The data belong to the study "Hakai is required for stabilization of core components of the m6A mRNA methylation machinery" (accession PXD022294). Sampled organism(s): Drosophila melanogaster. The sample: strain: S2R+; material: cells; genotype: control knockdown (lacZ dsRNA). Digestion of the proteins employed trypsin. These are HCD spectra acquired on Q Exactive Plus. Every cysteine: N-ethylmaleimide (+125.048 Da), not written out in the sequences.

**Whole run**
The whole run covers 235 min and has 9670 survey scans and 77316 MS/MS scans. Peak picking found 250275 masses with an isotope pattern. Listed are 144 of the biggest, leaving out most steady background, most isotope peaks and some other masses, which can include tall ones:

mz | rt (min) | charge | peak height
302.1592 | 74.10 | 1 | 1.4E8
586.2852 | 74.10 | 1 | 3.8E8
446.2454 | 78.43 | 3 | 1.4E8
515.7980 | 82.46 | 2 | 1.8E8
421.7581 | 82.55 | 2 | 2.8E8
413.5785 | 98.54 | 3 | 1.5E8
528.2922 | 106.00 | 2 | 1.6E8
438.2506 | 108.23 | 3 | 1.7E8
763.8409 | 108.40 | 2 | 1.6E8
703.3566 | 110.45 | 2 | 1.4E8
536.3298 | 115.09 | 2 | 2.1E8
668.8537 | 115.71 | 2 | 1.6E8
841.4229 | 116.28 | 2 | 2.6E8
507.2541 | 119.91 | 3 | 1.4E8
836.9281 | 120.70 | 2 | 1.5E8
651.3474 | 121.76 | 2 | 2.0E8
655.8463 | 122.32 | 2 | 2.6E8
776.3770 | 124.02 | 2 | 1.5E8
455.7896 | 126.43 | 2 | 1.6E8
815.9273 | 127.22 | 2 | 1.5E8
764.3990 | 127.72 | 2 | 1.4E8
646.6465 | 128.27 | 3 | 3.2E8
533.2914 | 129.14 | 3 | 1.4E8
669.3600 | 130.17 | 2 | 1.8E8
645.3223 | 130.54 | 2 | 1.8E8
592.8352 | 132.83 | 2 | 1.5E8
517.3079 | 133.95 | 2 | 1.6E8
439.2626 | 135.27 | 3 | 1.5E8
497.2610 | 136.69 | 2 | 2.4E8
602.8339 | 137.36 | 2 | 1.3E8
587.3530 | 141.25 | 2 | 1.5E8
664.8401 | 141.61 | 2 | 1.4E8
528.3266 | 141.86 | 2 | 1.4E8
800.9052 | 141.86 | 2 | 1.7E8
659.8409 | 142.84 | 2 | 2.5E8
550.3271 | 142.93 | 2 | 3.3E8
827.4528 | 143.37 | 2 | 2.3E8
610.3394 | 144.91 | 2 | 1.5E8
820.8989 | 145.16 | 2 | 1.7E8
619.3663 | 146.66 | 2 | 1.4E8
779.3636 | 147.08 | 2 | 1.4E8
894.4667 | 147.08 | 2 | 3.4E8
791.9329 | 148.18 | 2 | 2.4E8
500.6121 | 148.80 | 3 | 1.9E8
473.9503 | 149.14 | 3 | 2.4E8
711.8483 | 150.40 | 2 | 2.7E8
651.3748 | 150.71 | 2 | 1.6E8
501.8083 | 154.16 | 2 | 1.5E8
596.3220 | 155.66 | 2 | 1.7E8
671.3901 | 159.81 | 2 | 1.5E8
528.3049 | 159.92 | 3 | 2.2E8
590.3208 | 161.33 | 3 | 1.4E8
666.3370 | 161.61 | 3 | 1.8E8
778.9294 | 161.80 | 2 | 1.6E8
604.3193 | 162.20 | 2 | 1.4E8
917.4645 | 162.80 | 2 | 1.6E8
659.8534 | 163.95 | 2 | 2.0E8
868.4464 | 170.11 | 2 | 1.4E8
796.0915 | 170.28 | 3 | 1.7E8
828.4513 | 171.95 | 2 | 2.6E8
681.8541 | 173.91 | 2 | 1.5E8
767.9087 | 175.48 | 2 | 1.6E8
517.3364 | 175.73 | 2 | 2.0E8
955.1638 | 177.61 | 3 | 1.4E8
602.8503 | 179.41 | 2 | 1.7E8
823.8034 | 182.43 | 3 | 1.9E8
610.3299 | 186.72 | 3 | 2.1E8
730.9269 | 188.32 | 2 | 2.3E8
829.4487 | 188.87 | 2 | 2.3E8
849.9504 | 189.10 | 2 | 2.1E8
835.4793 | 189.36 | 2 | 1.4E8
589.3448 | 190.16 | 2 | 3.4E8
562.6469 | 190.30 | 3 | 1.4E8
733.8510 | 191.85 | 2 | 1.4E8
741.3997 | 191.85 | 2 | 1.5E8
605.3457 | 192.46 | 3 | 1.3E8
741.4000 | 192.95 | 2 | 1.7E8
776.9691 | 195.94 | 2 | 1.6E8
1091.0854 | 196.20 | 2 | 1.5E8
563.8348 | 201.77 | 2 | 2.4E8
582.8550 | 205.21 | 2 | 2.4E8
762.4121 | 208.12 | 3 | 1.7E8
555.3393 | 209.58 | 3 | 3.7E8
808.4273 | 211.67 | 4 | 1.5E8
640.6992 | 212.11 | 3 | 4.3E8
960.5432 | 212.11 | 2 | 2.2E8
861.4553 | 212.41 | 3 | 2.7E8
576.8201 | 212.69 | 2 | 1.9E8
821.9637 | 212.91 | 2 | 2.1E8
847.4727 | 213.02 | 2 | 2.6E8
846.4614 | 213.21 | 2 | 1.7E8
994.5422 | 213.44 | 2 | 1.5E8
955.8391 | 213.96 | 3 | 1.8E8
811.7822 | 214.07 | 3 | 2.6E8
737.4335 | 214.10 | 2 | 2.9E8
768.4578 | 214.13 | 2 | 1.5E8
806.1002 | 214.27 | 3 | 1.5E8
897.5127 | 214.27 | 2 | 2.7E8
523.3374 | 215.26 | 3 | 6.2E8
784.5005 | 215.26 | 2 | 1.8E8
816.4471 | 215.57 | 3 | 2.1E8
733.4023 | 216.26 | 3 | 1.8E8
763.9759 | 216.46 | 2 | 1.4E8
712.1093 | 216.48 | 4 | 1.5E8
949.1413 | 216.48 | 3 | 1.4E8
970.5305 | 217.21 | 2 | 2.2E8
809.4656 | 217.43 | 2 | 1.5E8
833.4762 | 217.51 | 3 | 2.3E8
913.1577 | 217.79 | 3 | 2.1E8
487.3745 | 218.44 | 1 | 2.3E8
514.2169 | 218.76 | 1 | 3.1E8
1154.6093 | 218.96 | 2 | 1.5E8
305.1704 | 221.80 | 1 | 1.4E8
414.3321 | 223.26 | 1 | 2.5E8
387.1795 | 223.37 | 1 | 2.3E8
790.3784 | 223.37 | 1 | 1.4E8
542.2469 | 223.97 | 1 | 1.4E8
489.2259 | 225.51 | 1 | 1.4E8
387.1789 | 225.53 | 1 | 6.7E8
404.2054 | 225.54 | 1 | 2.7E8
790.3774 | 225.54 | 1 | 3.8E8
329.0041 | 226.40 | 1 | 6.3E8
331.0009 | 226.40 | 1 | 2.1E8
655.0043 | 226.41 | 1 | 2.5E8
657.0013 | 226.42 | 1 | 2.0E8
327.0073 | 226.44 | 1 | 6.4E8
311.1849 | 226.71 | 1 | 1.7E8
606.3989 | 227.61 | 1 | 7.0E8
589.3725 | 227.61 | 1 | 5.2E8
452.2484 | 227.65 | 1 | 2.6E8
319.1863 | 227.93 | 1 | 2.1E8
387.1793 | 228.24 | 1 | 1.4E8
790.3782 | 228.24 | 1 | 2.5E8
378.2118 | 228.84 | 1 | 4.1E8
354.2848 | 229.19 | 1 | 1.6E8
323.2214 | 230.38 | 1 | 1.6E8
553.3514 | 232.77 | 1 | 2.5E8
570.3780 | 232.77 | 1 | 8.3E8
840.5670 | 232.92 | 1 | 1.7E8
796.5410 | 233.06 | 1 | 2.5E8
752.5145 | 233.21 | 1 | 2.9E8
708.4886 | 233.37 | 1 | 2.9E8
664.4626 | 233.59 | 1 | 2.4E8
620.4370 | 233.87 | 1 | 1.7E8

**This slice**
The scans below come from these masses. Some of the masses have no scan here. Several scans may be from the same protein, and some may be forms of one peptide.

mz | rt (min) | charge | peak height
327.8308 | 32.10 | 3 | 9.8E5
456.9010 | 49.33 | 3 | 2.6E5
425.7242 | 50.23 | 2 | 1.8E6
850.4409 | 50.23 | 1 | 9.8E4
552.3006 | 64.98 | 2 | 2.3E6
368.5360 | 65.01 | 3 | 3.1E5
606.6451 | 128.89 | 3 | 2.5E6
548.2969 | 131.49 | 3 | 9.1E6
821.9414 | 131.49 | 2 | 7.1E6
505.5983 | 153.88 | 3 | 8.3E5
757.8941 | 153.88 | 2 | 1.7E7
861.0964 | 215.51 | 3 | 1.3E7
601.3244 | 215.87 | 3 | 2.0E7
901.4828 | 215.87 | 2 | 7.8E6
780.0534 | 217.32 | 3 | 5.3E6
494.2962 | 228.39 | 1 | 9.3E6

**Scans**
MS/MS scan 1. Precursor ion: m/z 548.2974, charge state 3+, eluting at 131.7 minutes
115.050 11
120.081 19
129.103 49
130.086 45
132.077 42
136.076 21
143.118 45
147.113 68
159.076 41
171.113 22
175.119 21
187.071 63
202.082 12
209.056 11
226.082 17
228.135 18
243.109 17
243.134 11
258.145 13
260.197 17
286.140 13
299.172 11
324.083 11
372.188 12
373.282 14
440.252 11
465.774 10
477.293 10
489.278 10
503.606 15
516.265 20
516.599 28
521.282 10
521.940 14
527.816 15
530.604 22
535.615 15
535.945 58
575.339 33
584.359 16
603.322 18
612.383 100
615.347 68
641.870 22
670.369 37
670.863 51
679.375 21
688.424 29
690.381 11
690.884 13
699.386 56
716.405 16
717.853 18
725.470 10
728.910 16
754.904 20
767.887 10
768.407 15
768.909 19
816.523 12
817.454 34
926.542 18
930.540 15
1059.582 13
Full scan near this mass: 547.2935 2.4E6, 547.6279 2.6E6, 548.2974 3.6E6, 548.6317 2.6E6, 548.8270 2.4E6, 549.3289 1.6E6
Peak identities:
y1+ +K 147.113
y4+ +GER 489.278
y5+ +N 603.322
y6+ +L 716.405
y7+ +T 817.454
y8+ +L 930.540
y8++ 465.774
y9+ +E 1059.582
y11++ +GL 615.347
y12++ +Q 679.375
y13++ +V 728.910
b2+ +DA 187.071
b3+ +V 286.140
y1-H2O+ 129.103
y1-NH3+ 130.086
y6-NH3+ 699.386
y12-H2O++ 670.369
y12-NH3++ 670.863
a2+ 159.076
a3+ 258.145
internal AVQ 299.172
Proposed peptide: DAVQGLELTLNGERK
ID confidence: secure
Source protein: DNA damage-binding protein 1 (pic, Q9XYZ5)
Likely also present: GISNIPINLR (2+), giving b2+ 171.113, y1+ 175.119, b4+ 372.188, y5+ 612.383, y6+ 725.470, y8+ 926.542

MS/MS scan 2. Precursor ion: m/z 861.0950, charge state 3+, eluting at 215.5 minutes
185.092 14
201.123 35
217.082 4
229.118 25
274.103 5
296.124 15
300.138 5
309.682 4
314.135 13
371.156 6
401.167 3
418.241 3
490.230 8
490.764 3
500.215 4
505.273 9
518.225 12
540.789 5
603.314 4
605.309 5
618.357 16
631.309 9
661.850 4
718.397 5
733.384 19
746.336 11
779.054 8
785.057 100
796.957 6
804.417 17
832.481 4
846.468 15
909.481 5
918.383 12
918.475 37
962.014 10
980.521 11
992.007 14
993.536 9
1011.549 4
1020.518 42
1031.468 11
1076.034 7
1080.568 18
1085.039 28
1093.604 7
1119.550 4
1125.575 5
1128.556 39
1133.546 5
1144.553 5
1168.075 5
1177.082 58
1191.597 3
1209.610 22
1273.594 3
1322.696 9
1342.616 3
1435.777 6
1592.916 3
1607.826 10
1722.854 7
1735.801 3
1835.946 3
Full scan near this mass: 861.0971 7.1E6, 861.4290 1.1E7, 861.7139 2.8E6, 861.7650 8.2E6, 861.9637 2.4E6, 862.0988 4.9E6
Peak identities:
y3+ +RDK 418.241
y4+ +S 505.273
y5+ +L 618.357
y5++ 309.682
y6+ +D 733.384
y7+ +L 846.468
y8+ +F 993.536
y9+ +S 1080.568
y9++ 540.789
y10+ +E 1209.610
y10++ 605.309
y11+ +I 1322.696
y11++ 661.850
y12+ +L 1435.777
y12++ 718.397
y14+ +GD 1607.826
y14++ 804.417
y15+ +D 1722.854
y16+ +I 1835.946
y16++ 918.475
y17++ +F 992.007
y18++ +G 1020.518
y19++ +E 1085.039
y20++ +S 1128.556
y21++ +P 1177.082
y21+++ 785.057
b2+ +VE 229.118
b7+ 746.336
b10+ +IDG 1031.468
b16+ 1735.801
y10-H2O+ 1191.597
y19-H2O++ 1076.034
y20-H2O++ 1119.550
y21-H2O++ 1168.075
a2+ 201.123
internal PS 185.092
internal SE 217.082
internal SEG 274.103
internal EPS-H2O 296.124
internal EPS 314.135
internal PSEG 371.156
internal IDGD 401.167
internal PSEGF 518.225
internal PSEGFI 631.309
Proposed peptide: VEPSEGFIDGDLIESFLDLSRDK
ID confidence: secure
Source protein: DNA damage-binding protein 1 (pic, Q9XYZ5)

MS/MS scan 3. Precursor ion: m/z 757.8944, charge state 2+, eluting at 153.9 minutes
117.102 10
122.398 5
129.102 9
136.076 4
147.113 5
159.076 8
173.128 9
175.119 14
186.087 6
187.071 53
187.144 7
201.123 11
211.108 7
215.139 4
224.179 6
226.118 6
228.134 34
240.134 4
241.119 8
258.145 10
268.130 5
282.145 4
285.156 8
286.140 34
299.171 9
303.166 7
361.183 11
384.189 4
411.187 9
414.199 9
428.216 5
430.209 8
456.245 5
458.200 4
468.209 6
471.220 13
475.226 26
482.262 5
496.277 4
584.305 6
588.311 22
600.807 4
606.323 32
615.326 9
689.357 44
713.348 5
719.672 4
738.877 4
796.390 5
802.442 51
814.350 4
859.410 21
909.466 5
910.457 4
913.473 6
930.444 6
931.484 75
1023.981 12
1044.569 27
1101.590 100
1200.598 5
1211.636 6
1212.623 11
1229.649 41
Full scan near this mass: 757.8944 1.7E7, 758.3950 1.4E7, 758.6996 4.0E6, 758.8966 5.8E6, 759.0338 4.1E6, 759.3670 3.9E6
Relative to scan 1, the neutral mass is about 128.10 Da lighter. The peaks in common include scan 1's b2+ and b3+. Shifted by that mass: that scan's y4+ to 361.183 (y3+ here), y5+ to 475.226 (y4+ here), y6+ to 588.311 (y5+ here), y7+ to 689.357 (y6+ here), y8+ to 802.442 (y7+ here).
Peak identities:
y1+ +R 175.119
y3+ +GE 361.183
y4+ +N 475.226
y5+ +L 588.311
y6+ +T 689.357
y7+ +L 802.442
y8+ +E 931.484
y9+ +L 1044.569
y10+ +G 1101.590
y11+ +Q 1229.649
y11++ 615.326
b2+ +DA 187.071
b3+ +V 286.140
b4+ +Q 414.199
b5+ +G 471.220
b6+ +L 584.305
b7+ +E 713.348
b12+ 1211.636
y4-NH3+ 458.200
y8-H2O+ 913.473
y11-NH3+ 1212.623
y11-H2O++ 606.323
b3-H2O+ 268.130
b9-H2O+ 909.466
b9-NH3+ 910.457
a2+ 159.076
a3+ 258.145
internal QG 186.087
internal LT-CO 187.144
internal LT 215.139
internal VQ 228.134
internal VQG 285.156
internal AVQ 299.171
internal QGLE 428.216
Proposed peptide: DAVQGLELTLNGER
ID confidence: secure
Source protein: DNA damage-binding protein 1 (pic, Q9XYZ5)

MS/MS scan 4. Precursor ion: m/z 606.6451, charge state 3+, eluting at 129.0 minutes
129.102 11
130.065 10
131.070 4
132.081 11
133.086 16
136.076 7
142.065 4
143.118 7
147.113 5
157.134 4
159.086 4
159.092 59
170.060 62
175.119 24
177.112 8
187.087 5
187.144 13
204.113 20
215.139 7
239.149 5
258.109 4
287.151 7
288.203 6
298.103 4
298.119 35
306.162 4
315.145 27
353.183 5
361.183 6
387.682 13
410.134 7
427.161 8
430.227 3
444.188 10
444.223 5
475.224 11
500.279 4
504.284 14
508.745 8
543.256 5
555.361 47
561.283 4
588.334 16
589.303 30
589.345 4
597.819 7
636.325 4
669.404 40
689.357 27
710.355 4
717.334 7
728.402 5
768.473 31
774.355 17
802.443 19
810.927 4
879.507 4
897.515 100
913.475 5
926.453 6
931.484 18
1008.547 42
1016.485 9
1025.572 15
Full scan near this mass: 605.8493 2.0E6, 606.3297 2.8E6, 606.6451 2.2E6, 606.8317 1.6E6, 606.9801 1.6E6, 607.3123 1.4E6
Against scan 3, the neutral mass is about 303.14 Da heavier. The peaks in common include scan 3's y1+, y3+, y4+, y6+, y7+ and y8+. Shifted by that mass: scan 3's b4+ to 717.334 (b6+ here), b5+ to 774.355 (b7+ here), b7+ to 1016.485 (b9+ here).
Peak identities:
y1+ +R 175.119
y3+ +GE 361.183
y4+ +N 475.224
y6+ +TL 689.357
y7+ +L 802.443
y8+ +E 931.484
b6+ 717.334
b7+ +G 774.355
b7++ 387.682
b8++ +L 444.223
b9+ +E 1016.485
b9++ 508.745
y8-H2O+ 913.475
b7-CH4SO+ 710.355
Proposed peptide: M(ox)RDAVQGLELTLNGER
ID confidence: secure
Source protein: DNA damage-binding protein 1 (pic, Q9XYZ5)

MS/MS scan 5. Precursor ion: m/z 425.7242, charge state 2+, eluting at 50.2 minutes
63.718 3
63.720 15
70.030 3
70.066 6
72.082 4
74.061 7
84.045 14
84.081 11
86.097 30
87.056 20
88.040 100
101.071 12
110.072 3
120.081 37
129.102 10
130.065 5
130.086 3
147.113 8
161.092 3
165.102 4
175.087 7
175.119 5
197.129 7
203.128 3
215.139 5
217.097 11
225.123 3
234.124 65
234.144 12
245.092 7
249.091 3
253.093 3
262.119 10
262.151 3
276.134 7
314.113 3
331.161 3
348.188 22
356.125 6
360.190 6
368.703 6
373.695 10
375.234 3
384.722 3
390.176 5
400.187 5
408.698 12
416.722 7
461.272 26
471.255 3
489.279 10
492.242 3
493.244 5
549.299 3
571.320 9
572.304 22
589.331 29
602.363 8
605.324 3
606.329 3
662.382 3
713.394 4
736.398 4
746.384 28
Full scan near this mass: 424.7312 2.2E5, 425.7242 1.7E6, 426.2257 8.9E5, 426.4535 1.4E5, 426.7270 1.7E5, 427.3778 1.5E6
Peak identities:
y1+ +K 147.113
y2+ +S 234.144
y3+ +N 348.188
y4+ +I 461.272
y5+ +Q 589.331
y6+ +F 736.398
y6++ 368.703
b2+ +NF 262.119
b3+ +Q 390.176
y1-H2O+ 129.102
y1-NH3+ 130.086
y3-NH3+ 331.161
y5-H2O+ 571.320
y5-NH3+ 572.304
y6-NH3++ 360.190
b2-NH3+ 245.092
a1+ 87.056
a2+ 234.124
precursor-H2O++ 416.722
internal FQ 276.134
imm. Q-NH3 84.045
imm. K-NH3 84.081
imm. L/I 86.097
imm. Q 101.071
imm. F 120.081
Proposed peptide: NFQINSK
ID confidence: secure
Source protein: DNA damage-binding protein 1 (pic, Q9XYZ5)

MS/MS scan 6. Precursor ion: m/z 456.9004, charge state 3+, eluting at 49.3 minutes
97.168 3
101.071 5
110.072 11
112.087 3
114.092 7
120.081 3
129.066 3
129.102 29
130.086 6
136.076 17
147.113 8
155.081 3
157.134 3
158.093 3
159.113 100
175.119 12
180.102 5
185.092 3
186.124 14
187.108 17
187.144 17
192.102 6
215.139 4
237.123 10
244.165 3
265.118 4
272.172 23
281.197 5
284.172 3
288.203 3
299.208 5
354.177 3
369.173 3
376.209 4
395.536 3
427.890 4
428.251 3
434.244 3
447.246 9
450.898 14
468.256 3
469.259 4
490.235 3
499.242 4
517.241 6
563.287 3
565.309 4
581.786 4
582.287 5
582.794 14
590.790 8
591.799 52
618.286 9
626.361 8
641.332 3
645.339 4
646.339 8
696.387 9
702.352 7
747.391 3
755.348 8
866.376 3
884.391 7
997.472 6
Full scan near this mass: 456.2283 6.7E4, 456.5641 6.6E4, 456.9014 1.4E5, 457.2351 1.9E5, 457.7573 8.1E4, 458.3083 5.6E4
Peak identities: none
Proposed peptide: no peptide assigned

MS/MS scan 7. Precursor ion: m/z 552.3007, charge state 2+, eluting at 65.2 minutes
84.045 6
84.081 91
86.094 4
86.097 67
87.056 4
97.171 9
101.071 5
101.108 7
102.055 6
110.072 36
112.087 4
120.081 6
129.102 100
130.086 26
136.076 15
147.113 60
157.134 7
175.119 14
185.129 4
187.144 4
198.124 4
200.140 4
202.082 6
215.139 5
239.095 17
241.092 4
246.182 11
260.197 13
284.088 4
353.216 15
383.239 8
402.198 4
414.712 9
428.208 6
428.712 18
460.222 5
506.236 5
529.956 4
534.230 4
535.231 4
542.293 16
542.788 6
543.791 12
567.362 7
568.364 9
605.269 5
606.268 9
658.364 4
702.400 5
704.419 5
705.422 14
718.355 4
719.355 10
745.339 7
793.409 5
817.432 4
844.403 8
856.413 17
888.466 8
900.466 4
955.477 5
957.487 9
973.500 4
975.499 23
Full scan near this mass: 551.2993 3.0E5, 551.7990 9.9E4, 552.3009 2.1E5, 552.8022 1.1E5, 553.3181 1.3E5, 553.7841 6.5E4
Peak identities:
y1+ +K 147.113
y2+ +I 260.197
y6+ 702.400
y7+ +D 817.432
y8+ +A 888.466
y9+ +S 975.499
b4+ 402.198
b7+ +VED 745.339
b8+ +V 844.403
b9+ +I 957.487
y1-H2O+ 129.102
y1-NH3+ 130.086
b2-H2O+ 198.124
a1+ 101.108
precursor-NH3++ 543.791
imm. E-H2O 84.045
imm. K-NH3 84.081
imm. L/I 86.097
imm. E 102.055
Proposed peptide: KSADVEDVIK
ID confidence: secure
Source protein: DNA damage-binding protein 1 (pic, Q9XYZ5)

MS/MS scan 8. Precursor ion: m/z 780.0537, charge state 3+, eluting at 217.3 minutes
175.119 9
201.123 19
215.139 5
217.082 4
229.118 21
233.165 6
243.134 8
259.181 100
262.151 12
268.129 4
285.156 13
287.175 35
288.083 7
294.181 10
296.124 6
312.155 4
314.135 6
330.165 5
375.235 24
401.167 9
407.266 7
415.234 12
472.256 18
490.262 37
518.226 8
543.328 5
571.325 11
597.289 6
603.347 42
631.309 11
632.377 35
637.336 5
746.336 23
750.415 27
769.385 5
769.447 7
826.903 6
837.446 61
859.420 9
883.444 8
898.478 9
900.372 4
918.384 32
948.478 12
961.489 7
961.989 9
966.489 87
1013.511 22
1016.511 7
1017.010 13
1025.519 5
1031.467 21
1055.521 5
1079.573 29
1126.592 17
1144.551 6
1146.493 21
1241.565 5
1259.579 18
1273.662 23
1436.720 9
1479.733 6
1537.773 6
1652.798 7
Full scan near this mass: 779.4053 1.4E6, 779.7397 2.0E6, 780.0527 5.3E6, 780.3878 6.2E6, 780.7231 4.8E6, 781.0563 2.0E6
Compared with scan 2, the neutral mass is about 243.12 Da lighter. Recurring here: that scan's b2+, b7+ and b10+. Moved by the same mass: scan 2's y3+ to 175.119 (y1+ here), y4+ to 262.151 (y2+ here), y5+ to 375.235 (y3+ here), y6+ to 490.262 (y4+ here), y7+ to 603.347 (y5+ here).
Peak identities:
y1+ +R 175.119
y2+ +S 262.151
y3+ +L 375.235
y4+ +D 490.262
y5+ +L 603.347
y6+ +F 750.415
y7+ +S 837.446
y8+ +E 966.489
y9+ +I 1079.573
y13+ 1479.733
y19++ 1055.521
b2+ +VE 229.118
b7+ 746.336
b8+ +I 859.420
b10+ +DG 1031.467
b11+ +D 1146.493
b12+ +L 1259.579
y4-H2O+ 472.256
y8-H2O+ 948.478
b12-H2O+ 1241.565
a2+ 201.123
internal IE-CO 215.139
internal SE 217.082
internal IE 243.134
internal DGD 288.083
internal EPS-H2O 296.124
internal IES-H2O 312.155
internal EPS 314.135
internal IES 330.165
internal IDGD 401.167
internal PSEGF 518.226
internal PSEGFI 631.309
Proposed peptide: VEPSEGFIDGDLIESFLDLSR
ID confidence: secure
Source protein: DNA damage-binding protein 1 (pic, Q9XYZ5)

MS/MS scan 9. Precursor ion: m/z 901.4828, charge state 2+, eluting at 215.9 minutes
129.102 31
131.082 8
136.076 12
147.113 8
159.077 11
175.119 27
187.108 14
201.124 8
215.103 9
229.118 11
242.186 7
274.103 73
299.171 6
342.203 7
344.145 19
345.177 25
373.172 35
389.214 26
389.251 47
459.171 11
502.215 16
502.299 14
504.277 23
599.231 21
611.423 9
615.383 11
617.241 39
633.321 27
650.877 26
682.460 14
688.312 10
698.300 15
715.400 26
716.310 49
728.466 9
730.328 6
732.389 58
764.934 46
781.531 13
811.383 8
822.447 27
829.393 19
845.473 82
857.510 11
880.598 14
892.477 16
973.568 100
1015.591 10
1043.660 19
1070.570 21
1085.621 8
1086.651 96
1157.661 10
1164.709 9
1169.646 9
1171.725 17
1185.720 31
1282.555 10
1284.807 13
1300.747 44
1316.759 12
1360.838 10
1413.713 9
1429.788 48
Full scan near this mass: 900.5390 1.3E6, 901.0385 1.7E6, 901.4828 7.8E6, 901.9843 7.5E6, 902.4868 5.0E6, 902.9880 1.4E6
Peak identities:
y1+ +R 175.119
y3+ +LT 389.251
y4+ +D 504.277
y5+ +E 633.321
y6+ +V 732.389
y7+ +I 845.473
y8+ +K 973.568
y9+ +I 1086.651
y10+ +V 1185.720
y11+ +D 1300.747
y11++ 650.877
y12+ +E 1429.788
y12++ 715.400
y13++ +V 764.934
y14++ +D 822.447
b2+ +SA 159.077
b3+ +D 274.103
b4+ +V 373.172
b5+ +E 502.215
b6+ +D 617.241
b7+ +V 716.310
b8+ +I 829.393
b10+ +KI 1070.570
b11+ +V 1169.646
b13+ +ED 1413.713
b6-H2O+ 599.231
b7-H2O+ 698.300
b8-H2O+ 811.383
a2+ 131.082
a4+ 345.177
a7+ 688.312
precursor-H2O++ 892.477
internal DV-CO 187.108
internal VE-CO 201.124
internal DV 215.103
internal VE 229.118
internal IK 242.186
internal IVE 342.203
internal DVE 344.145
internal DVED 459.171
Proposed peptide: SADVEDVIKIVEDLTR
ID confidence: secure
Source protein: DNA damage-binding protein 1 (pic, Q9XYZ5)

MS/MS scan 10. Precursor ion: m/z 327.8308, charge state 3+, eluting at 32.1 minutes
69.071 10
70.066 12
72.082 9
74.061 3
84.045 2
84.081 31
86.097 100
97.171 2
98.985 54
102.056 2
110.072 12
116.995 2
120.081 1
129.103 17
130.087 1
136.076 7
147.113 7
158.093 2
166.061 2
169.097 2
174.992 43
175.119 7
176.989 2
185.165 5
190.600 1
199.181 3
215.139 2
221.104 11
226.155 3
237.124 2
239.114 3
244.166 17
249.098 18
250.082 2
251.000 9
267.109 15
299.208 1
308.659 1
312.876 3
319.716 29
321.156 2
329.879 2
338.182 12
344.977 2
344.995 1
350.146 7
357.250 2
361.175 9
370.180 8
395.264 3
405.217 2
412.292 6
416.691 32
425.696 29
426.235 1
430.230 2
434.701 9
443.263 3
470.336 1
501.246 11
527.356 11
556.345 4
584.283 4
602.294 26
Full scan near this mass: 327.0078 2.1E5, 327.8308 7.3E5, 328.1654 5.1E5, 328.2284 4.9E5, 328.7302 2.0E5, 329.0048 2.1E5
Peak identities:
y1+ +R 175.119
y2+ +Y 338.182
y3+ +Y 501.246
y4+ +T 602.294
y5++ +H 370.180
y6++ +E 434.701
b3++ +IEH 190.600
y1-NH3+ 158.093
y2-NH3+ 321.156
y4-H2O+ 584.283
y5-H2O++ 361.175
y6-H2O++ 425.696
a2+ 215.139
imm. T 74.061
imm. E-H2O 84.045
imm. L/I 86.097
imm. E 102.056
imm. H 110.072
imm. Y 136.076
Proposed peptide: IEHTYYR
ID confidence: secure
Source protein: DNA damage-binding protein 1 (pic, Q9XYZ5)

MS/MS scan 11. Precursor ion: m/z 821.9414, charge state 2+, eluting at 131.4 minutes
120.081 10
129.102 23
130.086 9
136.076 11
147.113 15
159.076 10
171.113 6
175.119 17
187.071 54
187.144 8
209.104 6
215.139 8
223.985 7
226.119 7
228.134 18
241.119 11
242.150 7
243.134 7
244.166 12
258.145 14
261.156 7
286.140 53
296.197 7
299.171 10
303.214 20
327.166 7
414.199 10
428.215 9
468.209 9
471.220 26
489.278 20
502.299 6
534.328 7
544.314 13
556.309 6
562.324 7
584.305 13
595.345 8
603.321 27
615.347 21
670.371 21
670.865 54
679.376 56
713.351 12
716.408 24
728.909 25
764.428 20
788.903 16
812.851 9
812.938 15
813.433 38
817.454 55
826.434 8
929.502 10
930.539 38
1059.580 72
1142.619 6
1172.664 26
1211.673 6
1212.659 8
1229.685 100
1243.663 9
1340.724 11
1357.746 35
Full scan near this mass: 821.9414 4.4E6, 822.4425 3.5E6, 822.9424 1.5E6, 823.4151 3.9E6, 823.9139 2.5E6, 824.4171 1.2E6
The same neutral mass as scan 1, in a different charge state and at about the same time. The peaks in common include scan 1's y5+, y6+, y7+, y8+, y9+, y11++, y12++ and y13++.
Peak identities:
y1+ +K 147.113
y2+ +R 303.214
y4+ +GE 489.278
y5+ +N 603.321
y6+ +L 716.408
y7+ +T 817.454
y8+ +L 930.539
y9+ +E 1059.580
y10+ +L 1172.664
y11+ +G 1229.685
y11++ 615.347
y12+ +Q 1357.746
y12++ 679.376
y13++ +V 728.909
y14++ +A 764.428
b2+ +DA 187.071
b3+ +V 286.140
b4+ +Q 414.199
b5+ +G 471.220
b6+ +L 584.305
b7+ +E 713.351
b8+ +L 826.434
y1-H2O+ 129.102
y1-NH3+ 130.086
y11-H2O+ 1211.673
y11-NH3+ 1212.659
y12-NH3+ 1340.724
y12-H2O++ 670.371
y12-NH3++ 670.865
a2+ 159.076
a3+ 258.145
a6+ 556.309
precursor-H2O++ 812.938
precursor-NH3++ 813.433
internal AV 171.113
internal LT-CO 187.144
internal LT 215.139
internal VQ 228.134
internal LE 243.134
internal AVQ 299.171
internal QGLE 428.215
Proposed peptide: DAVQGLELTLNGERK
ID confidence: secure
Source protein: DNA damage-binding protein 1 (pic, Q9XYZ5)

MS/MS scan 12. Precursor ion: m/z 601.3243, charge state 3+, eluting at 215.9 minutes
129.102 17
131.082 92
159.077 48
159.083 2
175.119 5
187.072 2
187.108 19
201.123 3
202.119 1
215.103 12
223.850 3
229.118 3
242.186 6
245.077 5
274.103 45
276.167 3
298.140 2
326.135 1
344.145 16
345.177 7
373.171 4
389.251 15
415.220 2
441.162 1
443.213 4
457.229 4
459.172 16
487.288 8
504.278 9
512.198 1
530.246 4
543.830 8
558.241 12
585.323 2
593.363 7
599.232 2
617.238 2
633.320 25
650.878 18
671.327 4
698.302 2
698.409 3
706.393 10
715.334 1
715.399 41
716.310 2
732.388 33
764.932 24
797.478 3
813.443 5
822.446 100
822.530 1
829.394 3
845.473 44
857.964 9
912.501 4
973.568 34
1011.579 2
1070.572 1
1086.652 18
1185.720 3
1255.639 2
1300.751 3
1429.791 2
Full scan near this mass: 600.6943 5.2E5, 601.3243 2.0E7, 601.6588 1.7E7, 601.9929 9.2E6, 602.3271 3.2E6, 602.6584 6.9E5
Same neutral mass as scan 9, at another charge and at about the same time. Shared peaks include scan 9's y9+, y10+, y11+, y11++, y12+, y12++, y13++ and y14++.
Peak identities:
y1+ +R 175.119
y2+ +T 276.167
y3+ +L 389.251
y4+ +D 504.278
y5+ +E 633.320
y6+ +V 732.388
y7+ +I 845.473
y8+ +K 973.568
y8++ 487.288
y9+ +I 1086.652
y9++ 543.830
y10+ +V 1185.720
y10++ 593.363
y11+ +D 1300.751
y11++ 650.878
y12+ +E 1429.791
y12++ 715.399
y13++ +V 764.932
y14++ +D 822.446
y15++ +A 857.964
b2+ +SA 159.077
b3+ +D 274.103
b4+ +V 373.171
b6+ +ED 617.238
b7+ +V 716.310
b8+ +I 829.394
b10+ +KI 1070.572
b11++ +V 585.323
y12-H2O++ 706.393
y14-H2O++ 813.443
b6-H2O+ 599.232
b7-H2O+ 698.302
a2+ 131.082
a4+ 345.177
internal AD 187.072
internal DV-CO 187.108
internal VE-CO 201.123
internal DV 215.103
internal VE 229.118
internal IK 242.186
internal ED 245.077
internal DVE-H2O 326.135
internal DVE 344.145
internal VEDV 443.213
internal EDVI 457.229
internal DVED 459.172
Proposed peptide: SADVEDVIKIVEDLTR
ID confidence: secure
Source protein: DNA damage-binding protein 1 (pic, Q9XYZ5)

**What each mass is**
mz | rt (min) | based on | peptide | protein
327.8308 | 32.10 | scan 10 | IEHTYYR | pic
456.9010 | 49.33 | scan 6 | no label | -
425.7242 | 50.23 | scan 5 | NFQINSK | pic
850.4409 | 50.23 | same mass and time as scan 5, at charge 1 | NFQINSK | pic
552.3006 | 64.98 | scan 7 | KSADVEDVIK | pic
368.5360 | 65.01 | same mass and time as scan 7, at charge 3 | KSADVEDVIK | pic
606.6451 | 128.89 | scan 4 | M(ox)RDAVQGLELTLNGER | pic
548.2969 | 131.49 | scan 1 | DAVQGLELTLNGERK | pic
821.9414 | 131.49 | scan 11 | DAVQGLELTLNGERK | pic
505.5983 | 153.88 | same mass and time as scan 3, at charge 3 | DAVQGLELTLNGER | pic
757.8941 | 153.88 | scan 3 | DAVQGLELTLNGER | pic
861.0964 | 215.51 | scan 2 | VEPSEGFIDGDLIESFLDLSRDK | pic
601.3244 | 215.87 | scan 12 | SADVEDVIKIVEDLTR | pic
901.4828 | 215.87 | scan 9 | SADVEDVIKIVEDLTR | pic
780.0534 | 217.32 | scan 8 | VEPSEGFIDGDLIESFLDLSR | pic
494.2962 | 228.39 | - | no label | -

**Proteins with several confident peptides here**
- Scans 1, 2, 3, 4, 5, 7, 8, 9, 10, 11 and 12: 9 peptides of DNA damage-binding protein 1 (pic, Q9XYZ5). These scans cover residues 1069-1138 of its 1140 residues.